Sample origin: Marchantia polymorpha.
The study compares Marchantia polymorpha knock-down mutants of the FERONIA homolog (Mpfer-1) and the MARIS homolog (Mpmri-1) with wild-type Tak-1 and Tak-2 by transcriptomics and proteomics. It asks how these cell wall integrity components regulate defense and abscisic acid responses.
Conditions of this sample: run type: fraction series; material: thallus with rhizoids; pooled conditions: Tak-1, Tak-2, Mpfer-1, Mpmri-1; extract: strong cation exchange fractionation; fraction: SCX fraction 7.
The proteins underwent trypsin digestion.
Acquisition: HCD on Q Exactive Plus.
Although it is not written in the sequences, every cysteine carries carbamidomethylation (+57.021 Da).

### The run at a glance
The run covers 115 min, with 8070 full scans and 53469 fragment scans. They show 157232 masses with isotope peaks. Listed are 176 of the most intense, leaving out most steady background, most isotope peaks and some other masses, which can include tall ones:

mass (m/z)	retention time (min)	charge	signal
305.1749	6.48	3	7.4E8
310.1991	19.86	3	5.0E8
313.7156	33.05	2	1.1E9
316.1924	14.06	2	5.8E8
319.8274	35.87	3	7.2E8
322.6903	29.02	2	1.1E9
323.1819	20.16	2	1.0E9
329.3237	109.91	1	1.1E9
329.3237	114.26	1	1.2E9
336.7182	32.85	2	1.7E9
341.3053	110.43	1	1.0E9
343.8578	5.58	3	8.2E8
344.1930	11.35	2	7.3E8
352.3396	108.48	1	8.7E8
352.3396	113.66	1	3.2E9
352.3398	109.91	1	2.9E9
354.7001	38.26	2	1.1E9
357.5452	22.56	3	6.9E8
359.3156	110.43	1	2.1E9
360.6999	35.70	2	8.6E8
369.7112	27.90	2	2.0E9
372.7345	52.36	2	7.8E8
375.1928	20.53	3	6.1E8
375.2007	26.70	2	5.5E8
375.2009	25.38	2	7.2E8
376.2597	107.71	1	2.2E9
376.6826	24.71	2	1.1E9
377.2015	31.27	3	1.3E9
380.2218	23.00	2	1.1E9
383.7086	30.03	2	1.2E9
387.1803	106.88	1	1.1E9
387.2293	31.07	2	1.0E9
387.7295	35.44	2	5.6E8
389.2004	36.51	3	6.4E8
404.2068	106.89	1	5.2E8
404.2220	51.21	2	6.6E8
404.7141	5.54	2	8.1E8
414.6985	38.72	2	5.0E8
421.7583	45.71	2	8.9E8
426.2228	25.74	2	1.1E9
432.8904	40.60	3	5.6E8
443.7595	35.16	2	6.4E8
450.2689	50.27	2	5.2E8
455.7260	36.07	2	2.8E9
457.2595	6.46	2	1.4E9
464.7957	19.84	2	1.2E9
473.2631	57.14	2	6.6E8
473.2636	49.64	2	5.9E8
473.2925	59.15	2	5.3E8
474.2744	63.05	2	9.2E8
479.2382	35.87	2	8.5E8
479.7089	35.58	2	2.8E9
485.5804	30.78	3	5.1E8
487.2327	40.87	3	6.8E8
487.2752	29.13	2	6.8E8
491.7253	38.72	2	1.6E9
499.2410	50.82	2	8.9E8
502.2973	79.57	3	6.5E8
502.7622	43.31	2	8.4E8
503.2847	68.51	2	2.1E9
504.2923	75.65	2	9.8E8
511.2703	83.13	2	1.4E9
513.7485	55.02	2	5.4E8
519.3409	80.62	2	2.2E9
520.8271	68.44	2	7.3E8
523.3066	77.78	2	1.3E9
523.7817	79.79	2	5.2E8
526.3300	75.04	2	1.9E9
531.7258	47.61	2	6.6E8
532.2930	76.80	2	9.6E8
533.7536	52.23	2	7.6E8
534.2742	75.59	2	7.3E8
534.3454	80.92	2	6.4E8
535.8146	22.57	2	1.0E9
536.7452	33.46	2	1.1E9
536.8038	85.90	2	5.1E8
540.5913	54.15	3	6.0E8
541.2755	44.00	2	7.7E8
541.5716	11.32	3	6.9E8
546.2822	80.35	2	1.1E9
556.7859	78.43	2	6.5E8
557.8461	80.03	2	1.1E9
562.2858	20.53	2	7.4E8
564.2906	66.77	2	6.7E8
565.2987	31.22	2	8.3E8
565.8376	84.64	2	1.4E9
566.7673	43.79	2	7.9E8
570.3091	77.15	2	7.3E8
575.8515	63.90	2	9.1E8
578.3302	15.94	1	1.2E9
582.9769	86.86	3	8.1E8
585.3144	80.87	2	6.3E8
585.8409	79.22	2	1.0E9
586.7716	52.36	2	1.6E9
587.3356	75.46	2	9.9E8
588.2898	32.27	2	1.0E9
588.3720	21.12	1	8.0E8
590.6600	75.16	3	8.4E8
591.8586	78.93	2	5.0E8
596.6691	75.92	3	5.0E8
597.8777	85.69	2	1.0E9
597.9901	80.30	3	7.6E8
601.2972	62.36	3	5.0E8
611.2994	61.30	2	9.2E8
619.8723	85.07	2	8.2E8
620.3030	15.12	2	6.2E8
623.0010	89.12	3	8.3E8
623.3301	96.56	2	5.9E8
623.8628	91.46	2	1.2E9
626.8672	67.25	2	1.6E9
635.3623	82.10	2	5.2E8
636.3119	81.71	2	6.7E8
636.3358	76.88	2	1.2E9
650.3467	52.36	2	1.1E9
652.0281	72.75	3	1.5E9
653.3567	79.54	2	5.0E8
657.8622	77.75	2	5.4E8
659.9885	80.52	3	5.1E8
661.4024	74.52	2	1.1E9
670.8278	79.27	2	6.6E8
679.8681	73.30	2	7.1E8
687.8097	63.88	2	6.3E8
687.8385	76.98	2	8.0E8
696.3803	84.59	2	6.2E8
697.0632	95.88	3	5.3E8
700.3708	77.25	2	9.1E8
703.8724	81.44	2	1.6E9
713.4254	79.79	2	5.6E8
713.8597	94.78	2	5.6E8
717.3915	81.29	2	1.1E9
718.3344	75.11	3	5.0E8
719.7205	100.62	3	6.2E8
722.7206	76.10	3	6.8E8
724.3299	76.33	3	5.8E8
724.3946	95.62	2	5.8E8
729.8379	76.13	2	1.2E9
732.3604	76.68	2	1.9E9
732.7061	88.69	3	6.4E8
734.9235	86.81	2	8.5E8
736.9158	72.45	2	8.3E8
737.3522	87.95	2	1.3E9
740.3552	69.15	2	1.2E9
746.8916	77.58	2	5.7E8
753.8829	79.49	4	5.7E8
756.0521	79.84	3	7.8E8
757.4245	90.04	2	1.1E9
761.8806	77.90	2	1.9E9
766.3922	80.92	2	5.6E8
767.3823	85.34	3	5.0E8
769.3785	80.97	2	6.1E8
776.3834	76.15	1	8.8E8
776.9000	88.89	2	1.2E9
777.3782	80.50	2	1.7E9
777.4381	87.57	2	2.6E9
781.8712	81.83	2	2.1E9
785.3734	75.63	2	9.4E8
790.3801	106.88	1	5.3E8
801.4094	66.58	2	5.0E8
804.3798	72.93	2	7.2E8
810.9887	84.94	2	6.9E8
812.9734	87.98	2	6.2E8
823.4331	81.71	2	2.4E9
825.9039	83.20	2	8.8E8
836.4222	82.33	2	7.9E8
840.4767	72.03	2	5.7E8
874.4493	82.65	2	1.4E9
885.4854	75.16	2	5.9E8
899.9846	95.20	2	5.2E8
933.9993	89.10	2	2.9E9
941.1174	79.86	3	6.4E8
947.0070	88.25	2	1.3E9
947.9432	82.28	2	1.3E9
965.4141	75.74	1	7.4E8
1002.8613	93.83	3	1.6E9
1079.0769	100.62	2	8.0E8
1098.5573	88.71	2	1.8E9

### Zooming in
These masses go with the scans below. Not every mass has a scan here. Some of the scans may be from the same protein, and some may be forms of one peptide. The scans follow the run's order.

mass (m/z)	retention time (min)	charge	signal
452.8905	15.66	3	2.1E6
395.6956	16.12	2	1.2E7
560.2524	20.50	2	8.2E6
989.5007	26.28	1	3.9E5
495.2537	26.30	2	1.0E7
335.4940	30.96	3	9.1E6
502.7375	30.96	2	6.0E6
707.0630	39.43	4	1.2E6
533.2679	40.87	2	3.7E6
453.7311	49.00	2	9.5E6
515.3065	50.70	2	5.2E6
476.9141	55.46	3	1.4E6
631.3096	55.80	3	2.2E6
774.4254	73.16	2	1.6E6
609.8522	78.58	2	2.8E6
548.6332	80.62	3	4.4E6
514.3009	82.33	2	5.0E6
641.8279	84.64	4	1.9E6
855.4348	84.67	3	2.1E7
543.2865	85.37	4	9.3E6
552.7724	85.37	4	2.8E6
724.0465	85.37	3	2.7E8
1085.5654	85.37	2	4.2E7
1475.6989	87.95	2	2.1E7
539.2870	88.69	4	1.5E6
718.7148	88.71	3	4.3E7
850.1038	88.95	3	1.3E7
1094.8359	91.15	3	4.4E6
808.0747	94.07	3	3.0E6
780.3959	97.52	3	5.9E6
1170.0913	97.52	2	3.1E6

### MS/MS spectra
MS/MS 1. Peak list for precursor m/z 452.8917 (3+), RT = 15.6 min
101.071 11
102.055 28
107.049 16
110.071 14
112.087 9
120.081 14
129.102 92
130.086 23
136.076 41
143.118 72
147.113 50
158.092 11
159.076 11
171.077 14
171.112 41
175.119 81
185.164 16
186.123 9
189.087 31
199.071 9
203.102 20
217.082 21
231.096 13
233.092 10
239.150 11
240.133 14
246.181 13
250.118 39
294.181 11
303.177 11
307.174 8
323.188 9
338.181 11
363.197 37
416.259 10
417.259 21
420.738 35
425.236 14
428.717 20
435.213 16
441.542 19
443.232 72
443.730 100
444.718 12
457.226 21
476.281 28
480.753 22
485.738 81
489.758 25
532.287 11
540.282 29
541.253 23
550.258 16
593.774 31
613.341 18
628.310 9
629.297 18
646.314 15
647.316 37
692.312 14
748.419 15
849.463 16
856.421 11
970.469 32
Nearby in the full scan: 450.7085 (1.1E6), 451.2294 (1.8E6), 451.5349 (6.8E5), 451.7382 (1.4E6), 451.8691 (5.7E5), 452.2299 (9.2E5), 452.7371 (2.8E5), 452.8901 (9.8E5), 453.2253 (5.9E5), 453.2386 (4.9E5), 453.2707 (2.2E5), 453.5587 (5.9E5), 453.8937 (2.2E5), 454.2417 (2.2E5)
Rank 1: VASEGGGGEHISTR, 0.90
Interpreted peaks: y10²⁺ (485.74), y1 (175.12), a2 (143.12), b2 (171.11), y3 (363.20), y10 (970.47), y12²⁺ (593.77), immonium E (102.06), y4 (476.28), b12²⁺ (541.25), y9²⁺ (457.23), y8²⁺ (428.72), y5 (613.34), y13²⁺ (629.30), y11²⁺ (550.26), b3-H2O (240.13), immonium H (110.07), y1-NH3 (158.09), y8 (856.42), int HIS (338.18), immonium R-NH3 (112.09), y5²⁺ (307.17)

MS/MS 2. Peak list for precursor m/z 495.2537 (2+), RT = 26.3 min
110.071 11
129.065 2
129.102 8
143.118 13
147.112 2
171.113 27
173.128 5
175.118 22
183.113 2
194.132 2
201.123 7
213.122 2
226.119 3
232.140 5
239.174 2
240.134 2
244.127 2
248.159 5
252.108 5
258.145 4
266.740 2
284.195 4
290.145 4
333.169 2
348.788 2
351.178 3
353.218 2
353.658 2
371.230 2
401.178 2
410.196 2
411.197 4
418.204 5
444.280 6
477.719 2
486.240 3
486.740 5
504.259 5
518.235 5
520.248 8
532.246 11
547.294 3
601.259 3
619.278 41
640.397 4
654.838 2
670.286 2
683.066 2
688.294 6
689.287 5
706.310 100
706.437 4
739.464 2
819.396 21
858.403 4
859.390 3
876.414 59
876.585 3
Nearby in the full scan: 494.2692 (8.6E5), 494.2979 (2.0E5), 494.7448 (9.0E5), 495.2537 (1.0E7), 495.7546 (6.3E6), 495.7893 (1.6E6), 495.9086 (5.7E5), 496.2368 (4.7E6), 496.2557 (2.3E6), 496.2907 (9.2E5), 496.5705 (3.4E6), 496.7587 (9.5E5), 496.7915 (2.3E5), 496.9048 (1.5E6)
Rank 1: LGLSSNQDR, 0.99
Interpreted peaks: y6 (706.31), y8 (876.41), y5 (619.28), b2 (171.11), y1 (175.12), y7 (819.40), a2 (143.12), y4 (532.25), int LS (201.12), y6-H2O (688.29), p-NH3²⁺ (486.74), y6-NH3 (689.29), int LS-CO (173.13), y3 (418.20), int GLS (258.15), y8-H2O (858.40), b3 (284.20), y2 (290.15), y8-NH3 (859.39), b4 (371.23), int GLS-H2O (240.13), b4-H2O (353.22), y7²⁺ (410.20), y3-NH3 (401.18), int LS-H2O (183.11), y6²⁺ (353.66)

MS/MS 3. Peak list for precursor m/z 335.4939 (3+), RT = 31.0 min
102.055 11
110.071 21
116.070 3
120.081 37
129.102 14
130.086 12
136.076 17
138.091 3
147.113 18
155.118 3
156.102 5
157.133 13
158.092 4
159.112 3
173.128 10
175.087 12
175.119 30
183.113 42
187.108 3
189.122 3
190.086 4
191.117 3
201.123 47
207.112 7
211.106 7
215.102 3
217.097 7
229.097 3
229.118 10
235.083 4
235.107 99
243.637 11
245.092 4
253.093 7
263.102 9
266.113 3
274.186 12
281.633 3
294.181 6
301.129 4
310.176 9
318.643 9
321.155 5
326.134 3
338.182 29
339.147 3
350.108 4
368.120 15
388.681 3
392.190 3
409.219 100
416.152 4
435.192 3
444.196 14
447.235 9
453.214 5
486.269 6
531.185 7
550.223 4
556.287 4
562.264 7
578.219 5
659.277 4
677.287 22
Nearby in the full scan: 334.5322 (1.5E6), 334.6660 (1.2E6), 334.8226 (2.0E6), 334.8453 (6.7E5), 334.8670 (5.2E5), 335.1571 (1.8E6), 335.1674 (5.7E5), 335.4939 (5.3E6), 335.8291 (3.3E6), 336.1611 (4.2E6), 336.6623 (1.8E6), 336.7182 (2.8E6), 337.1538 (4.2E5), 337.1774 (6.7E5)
Rank 1: VEVDDH(ox)FK, 0.90
Interpreted peaks: a2 (201.12), immonium F (120.08), y5 (677.29), immonium H (110.07), y1 (147.11), y7-H2O²⁺ (444.20), y1-H2O (129.10), y1-NH3 (130.09), immonium E (102.06), b2 (229.12), b3-H2O (310.18), y3 (447.24), y4 (562.26), int DDH(ox)F (531.19), b2-H2O (211.11), y2 (294.18), y5-H2O (659.28), y5²⁺ (339.15), y4²⁺ (281.63), y6²⁺ (388.68)

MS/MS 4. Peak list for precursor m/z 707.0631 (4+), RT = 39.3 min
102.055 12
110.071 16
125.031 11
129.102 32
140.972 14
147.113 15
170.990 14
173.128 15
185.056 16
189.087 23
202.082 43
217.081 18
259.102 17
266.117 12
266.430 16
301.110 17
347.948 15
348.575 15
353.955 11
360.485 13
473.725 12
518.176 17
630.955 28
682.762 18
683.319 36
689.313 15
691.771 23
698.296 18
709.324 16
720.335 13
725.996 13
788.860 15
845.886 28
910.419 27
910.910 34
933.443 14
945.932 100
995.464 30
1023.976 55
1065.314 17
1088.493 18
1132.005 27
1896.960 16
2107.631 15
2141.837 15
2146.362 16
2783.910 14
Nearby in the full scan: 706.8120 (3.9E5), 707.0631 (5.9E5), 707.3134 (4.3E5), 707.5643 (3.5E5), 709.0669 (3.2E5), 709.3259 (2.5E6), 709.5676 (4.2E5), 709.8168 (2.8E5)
Rank 1: SNGSDTSEGVAENERPSSSPFGHSSSSK at M+1, 0.90
Interpreted peaks: y18²⁺ (945.93), y20²⁺ (1023.98), b2 (202.08), y1-H2O (129.10), y19²⁺ (995.46), y18³⁺ (630.96), y16²⁺ (845.89), y17²⁺ (910.42), y22²⁺ (1132.01), int TS (189.09), y21²⁺ (1088.49), int DT (217.08), b3 (259.10), immonium H (110.07), b2-NH3 (185.06), y15²⁺ (788.86), y7 (689.31), y1 (147.11), y9 (933.44), y21³⁺ (726.00), immonium E (102.06)

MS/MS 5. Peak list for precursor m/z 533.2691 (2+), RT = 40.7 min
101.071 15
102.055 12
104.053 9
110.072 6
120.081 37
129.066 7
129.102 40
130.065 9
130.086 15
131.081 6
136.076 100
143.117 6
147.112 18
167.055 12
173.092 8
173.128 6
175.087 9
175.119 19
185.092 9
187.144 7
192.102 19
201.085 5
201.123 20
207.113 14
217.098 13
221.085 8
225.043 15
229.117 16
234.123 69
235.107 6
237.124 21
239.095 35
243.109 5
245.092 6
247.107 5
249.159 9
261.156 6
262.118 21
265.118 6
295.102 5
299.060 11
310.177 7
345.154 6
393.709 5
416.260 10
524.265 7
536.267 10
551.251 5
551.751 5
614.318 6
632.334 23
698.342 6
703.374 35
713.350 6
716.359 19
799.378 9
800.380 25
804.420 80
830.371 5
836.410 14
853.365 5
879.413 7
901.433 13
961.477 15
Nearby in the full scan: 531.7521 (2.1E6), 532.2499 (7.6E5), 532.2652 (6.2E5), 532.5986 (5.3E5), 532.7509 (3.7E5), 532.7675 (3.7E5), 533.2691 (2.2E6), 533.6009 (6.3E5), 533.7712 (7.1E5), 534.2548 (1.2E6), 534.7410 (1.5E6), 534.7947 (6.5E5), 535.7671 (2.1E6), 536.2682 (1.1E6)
Rank 1: NFTASEIQR, 0.99
Interpreted peaks: y7 (804.42), a2 (234.12), immonium F (120.08), y6 (703.37), y5 (632.33), b2 (262.12), y1 (175.12), immonium Q (101.07), immonium E (102.06), y3 (416.26), p-H2O²⁺ (524.27), b2-NH3 (245.09), b3-H2O (345.15), y5-H2O (614.32), y7-H2O²⁺ (393.71)

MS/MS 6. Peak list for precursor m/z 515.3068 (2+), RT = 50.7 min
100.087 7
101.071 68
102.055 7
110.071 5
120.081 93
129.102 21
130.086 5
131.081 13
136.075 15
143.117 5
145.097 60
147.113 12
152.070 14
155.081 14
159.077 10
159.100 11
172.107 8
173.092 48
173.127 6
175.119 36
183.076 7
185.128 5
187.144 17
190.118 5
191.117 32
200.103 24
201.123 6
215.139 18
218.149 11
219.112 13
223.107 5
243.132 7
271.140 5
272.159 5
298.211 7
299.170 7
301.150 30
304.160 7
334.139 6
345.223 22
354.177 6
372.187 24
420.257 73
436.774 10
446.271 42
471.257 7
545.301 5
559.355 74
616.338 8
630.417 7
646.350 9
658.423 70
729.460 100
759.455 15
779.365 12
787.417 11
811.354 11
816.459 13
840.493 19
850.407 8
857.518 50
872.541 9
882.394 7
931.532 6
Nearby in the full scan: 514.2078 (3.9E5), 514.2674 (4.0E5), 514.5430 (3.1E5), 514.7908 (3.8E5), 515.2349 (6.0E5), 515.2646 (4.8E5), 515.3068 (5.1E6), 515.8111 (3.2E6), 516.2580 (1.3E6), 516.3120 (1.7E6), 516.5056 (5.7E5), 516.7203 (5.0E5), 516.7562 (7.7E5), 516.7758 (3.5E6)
Rank 1: TAQAVLTGIR, 0.99
Interpreted peaks: y7 (729.46), y5 (559.36), y8-H2O²⁺ (420.26), y6 (658.42), immonium Q (101.07), a2 (145.10), y8 (857.52), b2 (173.09), y4 (446.27), y1 (175.12), b3 (301.15), int AQ (200.10), b4 (372.19), y3 (345.22), y8-NH3 (840.49), int LT (215.14), int LT-CO (187.14), b2-H2O (155.08), int TG-CO (131.08), int TG (159.08), int AQ-CO (172.11), int QAV (299.17), b5 (471.26), b4-H2O (354.18), int LTG (272.16), int AQA (271.14)

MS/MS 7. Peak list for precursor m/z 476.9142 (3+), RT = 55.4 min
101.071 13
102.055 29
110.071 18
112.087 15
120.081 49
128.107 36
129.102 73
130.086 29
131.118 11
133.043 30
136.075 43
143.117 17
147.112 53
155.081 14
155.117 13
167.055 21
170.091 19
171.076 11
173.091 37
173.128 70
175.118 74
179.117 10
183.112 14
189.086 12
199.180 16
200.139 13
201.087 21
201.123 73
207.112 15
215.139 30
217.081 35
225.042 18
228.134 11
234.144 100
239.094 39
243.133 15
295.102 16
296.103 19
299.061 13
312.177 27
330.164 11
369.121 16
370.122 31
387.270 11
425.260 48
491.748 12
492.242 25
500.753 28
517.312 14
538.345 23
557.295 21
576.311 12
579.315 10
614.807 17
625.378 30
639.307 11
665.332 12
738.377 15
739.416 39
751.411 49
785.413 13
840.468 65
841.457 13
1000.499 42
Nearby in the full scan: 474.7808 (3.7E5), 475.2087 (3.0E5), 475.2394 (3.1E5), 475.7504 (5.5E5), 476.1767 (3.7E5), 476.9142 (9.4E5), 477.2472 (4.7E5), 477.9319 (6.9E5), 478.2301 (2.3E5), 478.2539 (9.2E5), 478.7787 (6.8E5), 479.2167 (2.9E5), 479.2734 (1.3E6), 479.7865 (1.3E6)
Rank 1: VTDLCTNSILHR, 0.99
Interpreted peaks: y1 (175.12), b2 (201.12), a2 (173.13), y7 (840.47), y3 (425.26), y8 (1000.50), y6 (739.42), immonium C(cam) (133.04), y5 (625.38), y8²⁺ (500.75), y2 (312.18), y8-NH3²⁺ (492.24), y4 (538.35), y9²⁺ (557.30), immonium H (110.07), y10²⁺ (614.81), immonium R-NH3 (112.09), b2-H2O (183.11), y11²⁺ (665.33), y8-H2O²⁺ (491.75), int TDL (330.16)

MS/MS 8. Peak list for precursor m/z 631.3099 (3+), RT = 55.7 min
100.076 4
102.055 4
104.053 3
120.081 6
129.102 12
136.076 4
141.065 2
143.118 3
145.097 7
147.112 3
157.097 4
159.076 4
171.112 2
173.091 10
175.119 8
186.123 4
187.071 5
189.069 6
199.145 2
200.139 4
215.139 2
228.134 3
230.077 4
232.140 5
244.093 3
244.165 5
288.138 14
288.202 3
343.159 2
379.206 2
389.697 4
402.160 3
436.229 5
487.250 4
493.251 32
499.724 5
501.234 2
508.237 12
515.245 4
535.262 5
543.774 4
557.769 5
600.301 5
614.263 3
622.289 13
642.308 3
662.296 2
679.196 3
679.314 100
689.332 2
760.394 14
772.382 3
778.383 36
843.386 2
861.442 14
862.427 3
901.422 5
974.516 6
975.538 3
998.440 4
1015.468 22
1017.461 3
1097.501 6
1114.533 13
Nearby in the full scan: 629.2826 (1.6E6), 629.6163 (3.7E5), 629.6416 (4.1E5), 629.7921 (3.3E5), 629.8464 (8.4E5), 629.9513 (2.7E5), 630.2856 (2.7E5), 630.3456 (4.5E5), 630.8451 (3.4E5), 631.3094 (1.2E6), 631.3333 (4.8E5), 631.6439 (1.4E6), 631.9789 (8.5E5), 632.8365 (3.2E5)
Rank 1: ATDNLKEENVVGEGGFGR, 0.99
Interpreted peaks: y7 (679.31), y8 (778.38), y5 (493.25), b9 (1015.47), b10 (1114.53), y6 (622.29), b9²⁺ (508.24), int VG-CO (129.10), b2 (173.09), y1 (175.12), a2 (145.10), immonium F (120.08), b10-NH3 (1097.50), b10²⁺ (557.77), y2 (232.14), b8 (901.42), b9-NH3²⁺ (499.72), int GE (187.07), y4 (436.23), b9-NH3 (998.44), y10-H2O²⁺ (487.25), b5 (515.25), int NL-CO (200.14), immonium E (102.06), int VG (157.10), int DN (230.08), y8²⁺ (389.70), int GE-CO (159.08), b4 (402.16), int EN (244.09), b7 (772.38), int NL (228.13), int VV (199.15), y3 (379.21), y13²⁺ (689.33), int DNL (343.16)

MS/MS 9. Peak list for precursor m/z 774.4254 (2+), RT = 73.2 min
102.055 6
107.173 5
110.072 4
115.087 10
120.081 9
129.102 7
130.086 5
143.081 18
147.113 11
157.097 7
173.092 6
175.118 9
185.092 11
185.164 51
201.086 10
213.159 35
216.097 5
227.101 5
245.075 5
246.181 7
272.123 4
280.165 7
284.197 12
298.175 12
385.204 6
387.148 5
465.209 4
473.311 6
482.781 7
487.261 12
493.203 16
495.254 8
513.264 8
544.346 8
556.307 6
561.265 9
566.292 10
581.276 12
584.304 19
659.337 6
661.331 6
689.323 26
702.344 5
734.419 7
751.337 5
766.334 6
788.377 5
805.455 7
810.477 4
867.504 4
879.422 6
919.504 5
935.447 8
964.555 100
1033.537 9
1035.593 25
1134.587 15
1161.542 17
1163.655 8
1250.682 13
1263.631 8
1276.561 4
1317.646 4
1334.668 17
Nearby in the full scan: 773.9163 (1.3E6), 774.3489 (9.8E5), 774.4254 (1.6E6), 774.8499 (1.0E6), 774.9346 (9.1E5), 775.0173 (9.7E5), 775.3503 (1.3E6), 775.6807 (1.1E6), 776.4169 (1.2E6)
Rank 1: SPLSQAPGPLLGPTGR, 0.90
Interpreted peaks: y10 (964.56), y11 (1035.59), b6 (584.30), y13 (1250.68), b3 (298.18), y5 (487.26), int LLG (284.20), b2 (185.09), b6-H2O (566.29), y1 (175.12), b5-H2O (495.25), y12 (1163.66), b5 (513.26), a2 (157.10), y10²⁺ (482.78), b3-H2O (280.17), b4 (385.20), a6 (556.31), y8 (810.48), y9 (867.50)

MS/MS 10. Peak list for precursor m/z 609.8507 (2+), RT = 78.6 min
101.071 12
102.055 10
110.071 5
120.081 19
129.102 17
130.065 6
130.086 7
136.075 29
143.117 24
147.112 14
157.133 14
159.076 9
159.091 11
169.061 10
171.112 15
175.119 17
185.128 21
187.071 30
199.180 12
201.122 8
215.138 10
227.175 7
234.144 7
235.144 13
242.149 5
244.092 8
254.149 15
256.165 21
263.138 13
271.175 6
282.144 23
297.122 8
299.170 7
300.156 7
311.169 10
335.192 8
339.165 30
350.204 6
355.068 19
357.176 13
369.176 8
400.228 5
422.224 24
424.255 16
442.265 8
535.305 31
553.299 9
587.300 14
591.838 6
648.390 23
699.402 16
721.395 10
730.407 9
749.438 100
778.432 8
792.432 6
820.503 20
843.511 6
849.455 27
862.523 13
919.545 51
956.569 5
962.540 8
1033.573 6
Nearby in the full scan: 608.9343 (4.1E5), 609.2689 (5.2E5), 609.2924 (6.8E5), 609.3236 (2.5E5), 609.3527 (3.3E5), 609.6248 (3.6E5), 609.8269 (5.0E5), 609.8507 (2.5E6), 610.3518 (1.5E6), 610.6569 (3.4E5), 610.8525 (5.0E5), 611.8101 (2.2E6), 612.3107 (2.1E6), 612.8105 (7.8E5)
Rank 1: EGLGITILSTSK, 0.99
Interpreted peaks: y7 (749.44), y9 (919.55), y5 (535.31), b2 (187.07), b4-H2O (339.17), y4 (422.22), int GL-CO (143.12), y6 (648.39), b3-H2O (282.14), y1-H2O (129.10), int GL (171.11), y1 (147.11), b4 (357.18), y8 (862.52), int IL-CO (199.18), b2-H2O (169.06), int IT (215.14), a1 (102.06), b6-H2O (553.30), a2 (159.08), y3 (335.19), int LS (201.12), b3 (300.16), int IL (227.18), y1-NH3 (130.09), y2 (234.14)

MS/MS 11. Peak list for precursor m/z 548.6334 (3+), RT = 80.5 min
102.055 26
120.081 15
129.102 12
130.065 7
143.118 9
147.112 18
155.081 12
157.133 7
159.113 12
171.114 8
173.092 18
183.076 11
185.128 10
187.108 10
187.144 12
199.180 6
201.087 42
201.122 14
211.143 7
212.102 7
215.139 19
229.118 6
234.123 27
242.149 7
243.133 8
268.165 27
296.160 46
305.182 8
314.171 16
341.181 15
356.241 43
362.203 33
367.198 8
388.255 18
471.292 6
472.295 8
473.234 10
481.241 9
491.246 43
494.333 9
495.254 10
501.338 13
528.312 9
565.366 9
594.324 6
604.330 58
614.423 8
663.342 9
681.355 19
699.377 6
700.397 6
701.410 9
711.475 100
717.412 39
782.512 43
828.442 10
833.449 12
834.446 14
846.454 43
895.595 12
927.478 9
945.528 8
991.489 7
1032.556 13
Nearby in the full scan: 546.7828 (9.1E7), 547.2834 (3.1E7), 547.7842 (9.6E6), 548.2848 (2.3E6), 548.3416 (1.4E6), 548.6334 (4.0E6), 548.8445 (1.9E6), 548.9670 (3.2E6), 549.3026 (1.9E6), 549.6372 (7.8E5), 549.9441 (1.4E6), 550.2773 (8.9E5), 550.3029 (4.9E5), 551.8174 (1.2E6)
Rank 1: ITGPGSVSVELLEGGTK, 0.99
Interpreted peaks: y6 (604.33), y5 (491.25), y8 (846.45), y7 (717.41), y4 (362.20), immonium E (102.06), b8-H2O (681.36), b2 (215.14), y4-NH3²⁺ (173.09), y1 (147.11), int PGSV (341.18), y10 (1032.56), y1-H2O (129.10), a2 (187.14), b6-H2O (495.25), y5-H2O (473.23), y8-H2O (828.44), b10 (927.48), y9 (945.53), y3 (305.18), int GPG (212.10), b7-H2O (594.32)

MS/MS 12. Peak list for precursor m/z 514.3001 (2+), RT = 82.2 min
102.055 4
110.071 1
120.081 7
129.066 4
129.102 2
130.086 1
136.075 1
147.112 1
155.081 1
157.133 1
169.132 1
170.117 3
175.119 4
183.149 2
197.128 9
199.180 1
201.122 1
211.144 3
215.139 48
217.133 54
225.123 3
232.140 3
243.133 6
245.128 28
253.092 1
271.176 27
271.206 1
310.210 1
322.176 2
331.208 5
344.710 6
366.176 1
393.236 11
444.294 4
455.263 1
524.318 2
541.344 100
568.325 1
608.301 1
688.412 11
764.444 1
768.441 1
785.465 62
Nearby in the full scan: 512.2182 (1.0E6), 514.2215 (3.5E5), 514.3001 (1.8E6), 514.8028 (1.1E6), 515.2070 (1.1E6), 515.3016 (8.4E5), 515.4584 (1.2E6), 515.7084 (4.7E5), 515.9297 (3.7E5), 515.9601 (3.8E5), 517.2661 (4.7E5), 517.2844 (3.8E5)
Rank 1: EIPFPLVGR, 0.99
Interpreted peaks: y5 (541.34), y7 (785.47), int PF-CO (217.13), a2 (215.14), int PF (245.13), y5²⁺ (271.18), y7²⁺ (393.24), y6 (688.41), immonium F (120.08), b2 (243.13), y6²⁺ (344.71), y3 (331.21), y4 (444.29), a1 (102.06), y1 (175.12), int IP (211.14), b2-H2O (225.12), y2 (232.14), int IP-CO (183.15), y5-NH3 (524.32), b3-H2O (322.18), y7-NH3 (768.44), int IPFP (455.26), int PLV (310.21)

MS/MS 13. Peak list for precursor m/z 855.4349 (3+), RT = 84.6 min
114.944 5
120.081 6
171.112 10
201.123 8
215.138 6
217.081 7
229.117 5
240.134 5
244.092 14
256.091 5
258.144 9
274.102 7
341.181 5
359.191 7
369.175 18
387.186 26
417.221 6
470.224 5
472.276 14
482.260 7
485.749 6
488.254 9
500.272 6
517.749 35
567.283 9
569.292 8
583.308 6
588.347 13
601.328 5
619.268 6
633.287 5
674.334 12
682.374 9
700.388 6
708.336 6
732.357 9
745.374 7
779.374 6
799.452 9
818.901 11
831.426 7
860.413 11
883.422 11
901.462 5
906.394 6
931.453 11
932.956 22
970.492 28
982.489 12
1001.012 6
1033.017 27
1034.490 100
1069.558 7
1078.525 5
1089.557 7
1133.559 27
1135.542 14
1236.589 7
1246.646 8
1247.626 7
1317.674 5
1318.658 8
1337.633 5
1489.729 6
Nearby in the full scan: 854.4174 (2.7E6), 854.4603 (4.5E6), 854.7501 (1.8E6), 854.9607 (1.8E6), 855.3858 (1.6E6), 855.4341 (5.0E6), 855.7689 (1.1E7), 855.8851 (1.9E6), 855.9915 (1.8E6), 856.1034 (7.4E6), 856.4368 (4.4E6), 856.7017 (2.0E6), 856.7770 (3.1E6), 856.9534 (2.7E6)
Rank 1: LGSEITVVEFGDAIVPSM(ox)DGEVRK, 0.99
Interpreted peaks: y9 (1034.49), y9²⁺ (517.75), y9-CH4SO (970.49), y19²⁺ (1033.02), y10 (1133.56), b4 (387.19), y17²⁺ (932.96), b4-H2O (369.18), a5 (472.28), int GDA (244.09), y5 (588.35), y18²⁺ (982.49), y15²⁺ (818.90), y16²⁺ (883.42), b2 (171.11), y10²⁺ (567.28), b8 (799.45), b7-H2O (682.37), b3 (258.14), b13 (1318.66), int TV (201.12), y11 (1246.65), b5-H2O (482.26), y10-CH4SO (1069.56), int SE (217.08), a4 (359.19), y14²⁺ (745.37), y20²⁺ (1089.56), int GSE (274.10), b12 (1247.63), b7 (700.39), b5 (500.27), y9-CH4SO²⁺ (485.75), immonium F (120.08), b6-H2O (583.31), int IT (215.14), y13-NH3²⁺ (708.34), y14 (1489.73), y19-CH4SO²⁺ (1001.01), y12 (1317.67), b3-H2O (240.13), int GSE-H2O (256.09), int VE (229.12)

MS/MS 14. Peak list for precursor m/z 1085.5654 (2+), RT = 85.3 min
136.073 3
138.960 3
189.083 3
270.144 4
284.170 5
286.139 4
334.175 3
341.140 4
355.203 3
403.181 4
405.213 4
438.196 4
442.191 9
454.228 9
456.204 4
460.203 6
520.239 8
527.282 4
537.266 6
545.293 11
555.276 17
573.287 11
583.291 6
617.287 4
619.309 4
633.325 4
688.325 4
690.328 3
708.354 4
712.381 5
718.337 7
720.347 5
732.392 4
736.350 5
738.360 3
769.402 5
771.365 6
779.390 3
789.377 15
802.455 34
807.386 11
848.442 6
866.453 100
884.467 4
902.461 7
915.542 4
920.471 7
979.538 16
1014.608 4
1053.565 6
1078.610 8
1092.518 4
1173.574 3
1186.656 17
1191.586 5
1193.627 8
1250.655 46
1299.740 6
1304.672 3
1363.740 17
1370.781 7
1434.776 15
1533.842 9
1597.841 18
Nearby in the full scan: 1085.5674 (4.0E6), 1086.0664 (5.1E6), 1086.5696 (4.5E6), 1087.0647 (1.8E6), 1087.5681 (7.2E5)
Rank 1: TSVDGIYAIGDVIPGPM(ox)LAHK, 0.99
Interpreted peaks: y8 (866.45), y12 (1250.66), y8-CH4SO (802.46), y15 (1597.84), b6-H2O (555.28), y12-CH4SO (1186.66), y13 (1363.74), y9 (979.54), b8-H2O (789.38), y14 (1434.78), a6 (545.29), b6 (573.29), b8 (807.39), b5-H2O (442.19), y15-CH4SO (1533.84), y10 (1078.61), y11 (1193.63), b7-H2O (718.34), b9-H2O (902.46), y14-CH4SO (1370.78), b9 (920.47), y13-CH4SO (1299.74), p-CH4SO²⁺ (1053.57), int PGPM(ox)LA (583.29), b5 (460.20), b12 (1191.59), y7 (769.40), y6 (712.38), b7 (736.35), y2 (284.17), y9-CH4SO (915.54), int DGI (286.14), a7 (708.35), b11 (1092.52), b4 (403.18), int GIYA (405.21), y17²⁺ (884.47), y10-CH4SO (1014.61), b3-H2O (270.14), b12-H2O (1173.57), b13 (1304.67), a8 (779.39), int GIY (334.18)

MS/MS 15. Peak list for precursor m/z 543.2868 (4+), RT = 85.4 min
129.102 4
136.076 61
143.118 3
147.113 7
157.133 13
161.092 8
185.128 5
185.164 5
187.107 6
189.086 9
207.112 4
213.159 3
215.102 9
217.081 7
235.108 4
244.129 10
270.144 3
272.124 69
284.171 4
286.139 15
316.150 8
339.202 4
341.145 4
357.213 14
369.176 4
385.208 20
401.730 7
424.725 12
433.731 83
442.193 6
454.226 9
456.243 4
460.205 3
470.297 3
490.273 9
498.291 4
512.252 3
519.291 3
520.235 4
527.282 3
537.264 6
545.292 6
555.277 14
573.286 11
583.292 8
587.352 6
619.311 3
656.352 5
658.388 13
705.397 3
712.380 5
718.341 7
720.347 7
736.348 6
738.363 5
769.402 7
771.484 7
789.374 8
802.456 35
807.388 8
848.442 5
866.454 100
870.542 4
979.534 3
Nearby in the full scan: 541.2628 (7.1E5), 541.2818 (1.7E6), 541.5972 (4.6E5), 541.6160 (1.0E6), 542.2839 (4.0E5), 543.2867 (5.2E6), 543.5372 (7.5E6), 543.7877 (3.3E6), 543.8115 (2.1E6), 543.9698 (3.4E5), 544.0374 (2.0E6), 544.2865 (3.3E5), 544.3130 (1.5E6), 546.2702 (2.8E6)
The same neutral mass as scan 14, in a different charge state and at about the same time. Recurring here: that scan's b6, b7, b8, y2, y6, y7, y8 and y9.
Rank 1: TSVDGIYAIGDVIPGPM(ox)LAHK, 0.99
Interpreted peaks: y8 (866.45), y8²⁺ (433.73), int VDG (272.12), immonium Y (136.08), y8-CH4SO (802.46), y7²⁺ (385.21), int DGI (286.14), b6-H2O (555.28), int AI-CO (157.13), b6 (573.29), b2 (189.09), y9²⁺ (490.27), int VD (215.10), b8-H2O (789.37), int PGPM(ox)LA (583.29), b8 (807.39), a2 (161.09), b7-H2O (718.34), y7 (769.40), y1 (147.11), y8-CH4SO²⁺ (401.73), b7 (736.35), int SV (187.11), a6 (545.29), b5-H2O (442.19), y6 (712.38), int VI-CO (185.16), int AI (185.13), int YA (235.11), y1-H2O (129.10), int YA-CO (207.11), y2 (284.17), b3-H2O (270.14), int PGPM(ox)L (512.25), p-CH4SO⁴⁺ (527.28), y9 (979.53), b5 (460.21), int VI (213.16)

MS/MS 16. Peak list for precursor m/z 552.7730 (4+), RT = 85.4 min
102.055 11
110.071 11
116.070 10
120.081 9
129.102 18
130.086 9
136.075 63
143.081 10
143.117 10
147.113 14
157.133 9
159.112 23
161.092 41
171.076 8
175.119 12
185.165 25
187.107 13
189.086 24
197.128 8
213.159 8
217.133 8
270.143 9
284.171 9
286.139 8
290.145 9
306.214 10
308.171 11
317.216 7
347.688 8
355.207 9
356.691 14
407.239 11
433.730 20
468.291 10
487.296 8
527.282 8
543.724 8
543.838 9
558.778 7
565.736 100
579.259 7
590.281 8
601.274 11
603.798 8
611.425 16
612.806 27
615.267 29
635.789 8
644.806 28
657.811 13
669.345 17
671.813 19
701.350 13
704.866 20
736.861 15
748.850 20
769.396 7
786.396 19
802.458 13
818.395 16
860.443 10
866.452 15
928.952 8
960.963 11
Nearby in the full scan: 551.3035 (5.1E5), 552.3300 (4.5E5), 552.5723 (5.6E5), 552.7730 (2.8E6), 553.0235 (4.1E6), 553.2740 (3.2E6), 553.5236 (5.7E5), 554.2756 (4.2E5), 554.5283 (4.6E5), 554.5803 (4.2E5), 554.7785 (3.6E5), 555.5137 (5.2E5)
Relative to scan 15, this peptide measures about 37.94 Da heavier. Shared peaks include that scan's b2, y1, y2, y7, y8 and y8²⁺.
Rank 1: TSVDGIYAIGDVIPGPM(ox)LAHK plus a calcium ion in place of two protons (+37.947 Da), site not determined, 0.90
Interpreted peaks: immonium Y (136.08), a2 (161.09), y12²⁺ (644.81), y12-CH4SO²⁺ (612.81), b2 (189.09), y8²⁺ (433.73), y14-CH4SO²⁺ (704.87), y15-CH4SO²⁺ (786.40), y1-H2O (129.10), y13-CH4SO²⁺ (669.35), y15²⁺ (818.40), y8 (866.45), y14²⁺ (736.86), y6²⁺ (356.69), y1 (147.11), y13²⁺ (701.35), y8-CH4SO (802.46), immonium H (110.07), y18²⁺ (960.96), y5²⁺ (308.17), y4 (468.29), y3 (355.21), y2 (284.17), b3-H2O (270.14), y1-NH3 (130.09), b2-H2O (171.08), int DGI (286.14), y12-H2O²⁺ (635.79), y7 (769.40)

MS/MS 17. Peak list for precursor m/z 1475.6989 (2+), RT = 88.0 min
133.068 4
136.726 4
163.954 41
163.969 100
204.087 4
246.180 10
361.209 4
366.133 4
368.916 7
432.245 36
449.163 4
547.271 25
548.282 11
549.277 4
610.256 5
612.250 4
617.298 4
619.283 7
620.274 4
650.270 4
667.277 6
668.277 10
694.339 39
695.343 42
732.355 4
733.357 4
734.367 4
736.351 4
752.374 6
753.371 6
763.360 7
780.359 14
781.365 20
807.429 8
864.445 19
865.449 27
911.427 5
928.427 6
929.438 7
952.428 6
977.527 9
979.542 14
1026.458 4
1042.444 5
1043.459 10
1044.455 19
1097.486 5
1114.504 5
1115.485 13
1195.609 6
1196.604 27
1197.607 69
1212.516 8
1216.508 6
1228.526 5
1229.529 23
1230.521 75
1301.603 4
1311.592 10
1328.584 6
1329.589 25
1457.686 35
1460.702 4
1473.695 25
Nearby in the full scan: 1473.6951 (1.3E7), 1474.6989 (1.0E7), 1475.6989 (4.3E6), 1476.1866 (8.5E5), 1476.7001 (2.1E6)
Rank 1: unknown

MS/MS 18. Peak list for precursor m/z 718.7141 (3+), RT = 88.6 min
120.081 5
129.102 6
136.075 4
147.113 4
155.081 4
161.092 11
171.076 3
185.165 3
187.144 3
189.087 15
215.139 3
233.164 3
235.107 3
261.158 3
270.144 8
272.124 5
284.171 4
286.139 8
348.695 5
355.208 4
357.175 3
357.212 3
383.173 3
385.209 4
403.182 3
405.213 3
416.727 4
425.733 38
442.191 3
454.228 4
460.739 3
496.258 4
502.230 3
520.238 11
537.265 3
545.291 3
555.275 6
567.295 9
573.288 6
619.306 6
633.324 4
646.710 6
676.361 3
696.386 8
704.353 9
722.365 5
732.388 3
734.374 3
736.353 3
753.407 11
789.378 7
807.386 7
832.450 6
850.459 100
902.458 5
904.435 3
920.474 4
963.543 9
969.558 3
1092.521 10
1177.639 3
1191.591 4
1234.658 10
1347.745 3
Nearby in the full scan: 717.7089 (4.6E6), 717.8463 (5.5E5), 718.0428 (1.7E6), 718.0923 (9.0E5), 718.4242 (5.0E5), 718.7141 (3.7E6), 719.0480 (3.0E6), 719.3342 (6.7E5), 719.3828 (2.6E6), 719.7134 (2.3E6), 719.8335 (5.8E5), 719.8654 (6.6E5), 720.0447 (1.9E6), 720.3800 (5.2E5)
Compared with scan 14, this peptide measures about 16.00 Da lighter. Recurring here: that scan's b4, b6, b7, b8, b9, b11, b12 and y2. Moved by the same mass: that scan's y6 to 696.39, y7 to 753.41, y8 to 850.46, y9 to 963.54, y11 to 1177.64.
Rank 1: TSVDGIYAIGDVIPGPMLAHK, 0.99
Interpreted peaks: y8 (850.46), y8²⁺ (425.73), b2 (189.09), y7 (753.41), a2 (161.09), y12 (1234.66), b11 (1092.52), y9 (963.54), int PGPMLA (567.30), y6 (696.39), b3-H2O (270.14), int DGI (286.14), b8-H2O (789.38), b8 (807.39), b6-H2O (555.28), y1-H2O (129.10), b6 (573.29), y6²⁺ (348.70), int VDG (272.12), b9-H2O (902.46), y2 (284.17), int PG (155.08), y1 (147.11), immonium Y (136.08), int PGPML (496.26), int VDGI (385.21), y3 (355.21), b9 (920.47), b12 (1191.59), int AIGD (357.18), b2-H2O (171.08), int GIYA (405.21), b7 (736.35), b5-H2O (442.19), y13 (1347.75), b4 (403.18), int YA (235.11), a6 (545.29), int PGPM (383.17), y11 (1177.64)

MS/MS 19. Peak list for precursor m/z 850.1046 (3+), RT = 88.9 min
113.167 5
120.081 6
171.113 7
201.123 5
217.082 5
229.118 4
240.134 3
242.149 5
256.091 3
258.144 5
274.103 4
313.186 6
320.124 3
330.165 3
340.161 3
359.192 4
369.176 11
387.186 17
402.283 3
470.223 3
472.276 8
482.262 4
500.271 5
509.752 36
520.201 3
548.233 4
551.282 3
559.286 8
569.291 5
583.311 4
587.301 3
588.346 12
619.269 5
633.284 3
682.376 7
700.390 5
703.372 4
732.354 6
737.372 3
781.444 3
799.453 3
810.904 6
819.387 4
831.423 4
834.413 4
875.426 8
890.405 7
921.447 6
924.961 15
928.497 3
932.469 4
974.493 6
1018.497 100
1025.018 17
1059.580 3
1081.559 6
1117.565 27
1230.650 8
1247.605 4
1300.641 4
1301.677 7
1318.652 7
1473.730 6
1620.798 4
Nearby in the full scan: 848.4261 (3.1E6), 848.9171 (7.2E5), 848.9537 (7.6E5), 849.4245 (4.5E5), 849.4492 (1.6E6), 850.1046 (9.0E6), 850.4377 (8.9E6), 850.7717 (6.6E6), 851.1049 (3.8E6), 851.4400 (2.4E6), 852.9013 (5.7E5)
Relative to scan 13, the neutral mass is about 15.99 Da lighter. Recurring here: scan 13's b3, b4, b5, b7, b8, b12, b13 and y5. Shifted by that mass, divided by the ion's charge: that scan's y9 to 1018.50, y9²⁺ to 509.75, y10 to 1117.57, y10²⁺ to 559.29, y11 to 1230.65.
Rank 1: LGSEITVVEFGDAIVPSMDGEVRK, 0.99
Interpreted peaks: y9 (1018.50), y9²⁺ (509.75), y10 (1117.57), y19²⁺ (1025.02), b4 (387.19), y17²⁺ (924.96), y5 (588.35), b4-H2O (369.18), y11 (1230.65), a5 (472.28), y16²⁺ (875.43), y10²⁺ (559.29), b13 (1318.65), y12 (1301.68), b7-H2O (682.38), b2 (171.11), y20²⁺ (1081.56), y15²⁺ (810.90), y8 (921.45), immonium F (120.08), y18²⁺ (974.49), y14 (1473.73), b7 (700.39), b3 (258.14), int TV (201.12), b5 (500.27), int SE (217.08), b5-H2O (482.26), int GSE (274.10), b13-H2O (1300.64), y6 (703.37), a4 (359.19), b6-H2O (583.31), int VE (229.12), b12 (1247.61), y7 (834.41), y15 (1620.80), b8-H2O (781.44), y3 (402.28), b3-H2O (240.13), b8 (799.45), int FGD (320.12), int GSE-H2O (256.09), y14²⁺ (737.37), int SEI (330.17), b9 (928.50)

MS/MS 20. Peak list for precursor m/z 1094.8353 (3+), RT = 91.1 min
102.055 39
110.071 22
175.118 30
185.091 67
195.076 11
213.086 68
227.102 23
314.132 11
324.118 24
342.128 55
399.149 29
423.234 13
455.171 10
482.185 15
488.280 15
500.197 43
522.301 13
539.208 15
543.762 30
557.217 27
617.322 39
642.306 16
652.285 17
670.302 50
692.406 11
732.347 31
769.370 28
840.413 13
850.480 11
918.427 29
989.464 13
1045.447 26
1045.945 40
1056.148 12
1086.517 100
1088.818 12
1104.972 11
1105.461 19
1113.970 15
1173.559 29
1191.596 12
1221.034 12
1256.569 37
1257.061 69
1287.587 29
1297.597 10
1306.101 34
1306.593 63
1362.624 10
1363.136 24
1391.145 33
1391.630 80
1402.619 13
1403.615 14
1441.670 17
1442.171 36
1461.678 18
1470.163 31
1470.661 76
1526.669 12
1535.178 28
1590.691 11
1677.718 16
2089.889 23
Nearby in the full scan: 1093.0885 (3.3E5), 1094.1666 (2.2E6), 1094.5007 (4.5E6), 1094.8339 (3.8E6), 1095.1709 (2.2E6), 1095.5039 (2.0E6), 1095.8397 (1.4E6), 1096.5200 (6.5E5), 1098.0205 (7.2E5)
Rank 1: DPEGTGLVATLHPWESGMDNSPAWDEALER at M+2, 0.99
Interpreted peaks: y9 (1086.52), y22²⁺ M+1 (1257.06), b2 (213.09), a2 (185.09), y23²⁺ M+1 (1306.59), b3 (342.13), b7 (670.30), b5 (500.20), y18²⁺ M+1 (1045.95), y5 (617.32), immonium E (102.06), y22²⁺ (1256.57), y26²⁺ M+1 (1442.17), y23²⁺ (1306.10), y25²⁺ (1391.15), y6 (732.35), y9²⁺ (543.76), y1 (175.12), y10 (1173.56), y11 (1287.59), b4 (399.15), y7 (918.43), b8 (769.37), b6 (557.22), y18²⁺ (1045.45), y24²⁺ M+1 (1363.14), b3-H2O (324.12), int PE (227.10), y18 (2089.89), immonium H (110.07), y19-NH3²⁺ (1105.46), y27-NH3²⁺ (1461.68), b7-H2O (652.29), y26²⁺ (1441.67), y15 (1677.72), a7 (642.31), b5-H2O (482.19), b6-H2O (539.21), y4 (488.28), y19²⁺ (1113.97), y12 M+1 (1403.62), int ATLH (423.23), y8 (989.46), y12 (1402.62), b9 (840.41), b12 (1191.60), y21²⁺ (1221.03), b2-H2O (195.08), y14 (1590.69), y19-H2O²⁺ (1104.97), a3 (314.13), y24²⁺ (1362.62)

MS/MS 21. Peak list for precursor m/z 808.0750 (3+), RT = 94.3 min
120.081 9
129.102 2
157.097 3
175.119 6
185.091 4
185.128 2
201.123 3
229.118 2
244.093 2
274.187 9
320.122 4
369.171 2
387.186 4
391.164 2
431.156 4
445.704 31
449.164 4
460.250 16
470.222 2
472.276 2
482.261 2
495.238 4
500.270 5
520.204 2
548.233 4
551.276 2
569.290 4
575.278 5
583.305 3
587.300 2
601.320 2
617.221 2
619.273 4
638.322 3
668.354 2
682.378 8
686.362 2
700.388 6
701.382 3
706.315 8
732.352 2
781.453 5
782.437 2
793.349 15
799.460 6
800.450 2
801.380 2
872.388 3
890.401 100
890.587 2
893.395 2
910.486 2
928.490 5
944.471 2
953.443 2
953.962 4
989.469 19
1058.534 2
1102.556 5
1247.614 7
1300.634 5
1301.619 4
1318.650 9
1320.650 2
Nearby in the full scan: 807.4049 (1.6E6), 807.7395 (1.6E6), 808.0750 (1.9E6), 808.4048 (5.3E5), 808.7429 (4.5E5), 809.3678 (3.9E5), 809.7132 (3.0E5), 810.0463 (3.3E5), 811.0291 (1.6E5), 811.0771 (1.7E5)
Rank 1: LGSEITVVEFGDAIVPSMDGEVR at M+2, 0.99
Interpreted peaks: y8 (890.40), y8²⁺ (445.70), y9 (989.47), y4 (460.25), y7 (793.35), y2 (274.19), immonium F (120.08), b13 (1318.65), y6 (706.32), b7-H2O (682.38), b12 (1247.61), y1 (175.12), b7 (700.39), b8 (799.46), y5 (575.28), y10 (1102.56), b9 (928.49), b13-H2O (1300.63), b5 (500.27), int PS (185.09), y9²⁺ (495.24), int PSMD (431.16), int EFGD (449.16), b4 (387.19), int FGD (320.12), y8-H2O (872.39), int TV (201.12), int PS-CO (157.10), b6-H2O (583.31), y11²⁺ (587.30), int VE (229.12), int GDA (244.09), a5 (472.28), int PSMDGE (617.22), b5-H2O (482.26), b6 (601.32), b9-H2O (910.49), int AI (185.13)

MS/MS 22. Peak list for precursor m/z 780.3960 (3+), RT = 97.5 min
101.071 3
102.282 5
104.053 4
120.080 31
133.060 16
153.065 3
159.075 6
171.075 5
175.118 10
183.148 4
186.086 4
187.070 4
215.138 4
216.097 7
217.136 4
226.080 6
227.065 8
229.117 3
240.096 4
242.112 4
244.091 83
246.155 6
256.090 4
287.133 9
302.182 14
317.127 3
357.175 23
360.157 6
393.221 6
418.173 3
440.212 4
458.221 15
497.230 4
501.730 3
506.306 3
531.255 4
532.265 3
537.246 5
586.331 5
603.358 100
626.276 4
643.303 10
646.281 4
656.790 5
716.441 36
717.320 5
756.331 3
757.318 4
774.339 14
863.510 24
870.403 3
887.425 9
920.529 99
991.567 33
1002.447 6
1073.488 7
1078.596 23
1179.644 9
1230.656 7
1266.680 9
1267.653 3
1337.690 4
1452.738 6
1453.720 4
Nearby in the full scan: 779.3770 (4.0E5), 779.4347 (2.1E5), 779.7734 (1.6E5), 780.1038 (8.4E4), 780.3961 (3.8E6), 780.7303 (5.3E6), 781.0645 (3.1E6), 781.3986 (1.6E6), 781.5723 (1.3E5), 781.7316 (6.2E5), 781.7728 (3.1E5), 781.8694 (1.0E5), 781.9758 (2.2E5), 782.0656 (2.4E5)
Rank 1: DQLTGQMIDASTSAGFLPLFAR, 0.99
Interpreted peaks: y5 (603.36), y8 (920.53), b2 (244.09), y6 (716.44), y9 (991.57), immonium F (120.08), y7 (863.51), y10 (1078.60), b3 (357.18), b4 (458.22), y5²⁺ (302.18), b7 (774.34), b6 (643.30), y1 (175.12), y11 (1179.64), b8 (887.43), y12 (1266.68), int TGQ (287.13), b2-NH3 (227.07), b10 (1073.49), a2 (216.10), b2-H2O (226.08), y14 (1452.74), b9 (1002.45), int TG (159.08), y3 (393.22), int MID (360.16), y2 (246.16), y5-NH3 (586.33), int DA (187.07), int GQ (186.09), int LT (215.14), b6-NH3 (626.28), immonium M (104.05), b7-NH3 (757.32), b4-H2O (440.21), b5-H2O (497.23), immonium Q (101.07), b7-H2O (756.33), int GQM (317.13), y4 (506.31), b8-NH3 (870.40), int TGQM (418.17), int ID (229.12)

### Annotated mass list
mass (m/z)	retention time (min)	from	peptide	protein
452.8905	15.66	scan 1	VASEGGGGEHISTR	Protein kinase domain-containing protein (A0A176W079)
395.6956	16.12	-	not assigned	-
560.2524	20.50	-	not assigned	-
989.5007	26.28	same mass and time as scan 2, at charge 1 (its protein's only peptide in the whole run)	LGLSSNQDR	C-terminal of Roc (COR) domain-containing protein (A0A679E1S7) (rests on one peptide)
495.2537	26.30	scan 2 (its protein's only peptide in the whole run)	LGLSSNQDR	C-terminal of Roc (COR) domain-containing protein (A0A679E1S7) (rests on one peptide)
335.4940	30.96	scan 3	VEVDDH(ox)FK	Dihydrolipoyl dehydrogenase (A0A176W2X0)
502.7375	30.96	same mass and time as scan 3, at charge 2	VEVDDH(ox)FK	Dihydrolipoyl dehydrogenase (A0A176W2X0)
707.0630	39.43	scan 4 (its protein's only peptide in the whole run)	SNGSDTSEGVAENERPSSSPFGHSSSSK at M+1	Rab-GAP TBC domain-containing protein (A0AAF6C018) (rests on one peptide)
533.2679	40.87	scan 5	NFTASEIQR	Protein kinase domain-containing protein (A0A176W079)
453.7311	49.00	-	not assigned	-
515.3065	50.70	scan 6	TAQAVLTGIR	Large ribosomal subunit protein uL22c (A0A176WPM8)
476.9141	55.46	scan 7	VTDLCTNSILHR	Mannosylglycerate hydrolase MGH1-like glycoside hydrolase domain-containing protein (A0A176VKA5)
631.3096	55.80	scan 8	ATDNLKEENVVGEGGFGR	Protein kinase domain-containing protein (A0A176W079)
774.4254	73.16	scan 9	SPLSQAPGPLLGPTGR	Large ribosomal subunit protein uL22c (A0A176WPM8)
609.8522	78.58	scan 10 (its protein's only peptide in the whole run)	EGLGITILSTSK	RPS8 (rests on one peptide)
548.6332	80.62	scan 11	ITGPGSVSVELLEGGTK	Dihydrolipoyl dehydrogenase (A0A176W2X0)
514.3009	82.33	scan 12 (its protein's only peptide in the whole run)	EIPFPLVGR	Rab-GAP TBC domain-containing protein (A0AAF6C018) (rests on one peptide)
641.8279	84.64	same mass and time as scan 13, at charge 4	LGSEITVVEFGDAIVPSM(ox)DGEVRK	Dihydrolipoyl dehydrogenase (A0A176W2X0)
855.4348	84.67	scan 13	LGSEITVVEFGDAIVPSM(ox)DGEVRK	Dihydrolipoyl dehydrogenase (A0A176W2X0)
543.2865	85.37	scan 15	TSVDGIYAIGDVIPGPM(ox)LAHK	Dihydrolipoyl dehydrogenase (A0A176W2X0)
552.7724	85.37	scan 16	TSVDGIYAIGDVIPGPM(ox)LAHK with a calcium ion in place of two protons (+37.947 Da) (unlocalised)	Dihydrolipoyl dehydrogenase (A0A176W2X0)
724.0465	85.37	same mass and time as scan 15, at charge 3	TSVDGIYAIGDVIPGPM(ox)LAHK	Dihydrolipoyl dehydrogenase (A0A176W2X0)
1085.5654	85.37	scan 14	TSVDGIYAIGDVIPGPM(ox)LAHK	Dihydrolipoyl dehydrogenase (A0A176W2X0)
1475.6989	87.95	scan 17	not assigned	-
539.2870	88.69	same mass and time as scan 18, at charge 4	TSVDGIYAIGDVIPGPMLAHK	Dihydrolipoyl dehydrogenase (A0A176W2X0)
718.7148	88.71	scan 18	TSVDGIYAIGDVIPGPMLAHK	Dihydrolipoyl dehydrogenase (A0A176W2X0)
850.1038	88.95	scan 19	LGSEITVVEFGDAIVPSMDGEVRK	Dihydrolipoyl dehydrogenase (A0A176W2X0)
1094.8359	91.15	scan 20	DPEGTGLVATLHPWESGMDNSPAWDEALER at M+2	Mannosylglycerate hydrolase MGH1-like glycoside hydrolase domain-containing protein (A0A176VKA5)
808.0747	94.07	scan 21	LGSEITVVEFGDAIVPSMDGEVR at M+2	Dihydrolipoyl dehydrogenase (A0A176W2X0)
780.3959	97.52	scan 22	DQLTGQMIDASTSAGFLPLFAR	Mannosylglycerate hydrolase MGH1-like glycoside hydrolase domain-containing protein (A0A176VKA5)
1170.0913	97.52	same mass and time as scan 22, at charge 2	DQLTGQMIDASTSAGFLPLFAR	Mannosylglycerate hydrolase MGH1-like glycoside hydrolase domain-containing protein (A0A176VKA5)

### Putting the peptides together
- Scans 1, 5 and 8: 3 peptides of Protein kinase domain-containing protein (AXG93_812s1010, A0A176W079). These scans cover residues 458-484 and 618-631 of its 880 residues.
- Scans 3, 11, 13, 14, 15, 16, 18, 19 and 21: 5 peptides of Dihydrolipoyl dehydrogenase (AXG93_2015s1160, A0A176W2X0). These scans cover residues 169-185, 248-271 and 348-376 of its 519 residues.
- Scans 4 and 12: 2 peptides of Rab-GAP TBC domain-containing protein (Mp_7g15660, A0AAF6C018). These scans cover residues 91-118 and 373-381 of its 461 residues.
- Scans 6 and 9: 2 peptides of Large ribosomal subunit protein uL22c (AXG93_3253s1230, A0A176WPM8). These scans cover residues 87-102 and 111-120 of its 276 residues.
- Scans 7, 20 and 22: 3 peptides of Mannosylglycerate hydrolase MGH1-like glycoside hydrolase domain-containing protein (AXG93_203s1060, A0A176VKA5). These scans cover residues 434-463, 519-530 and 577-598 of its 711 residues.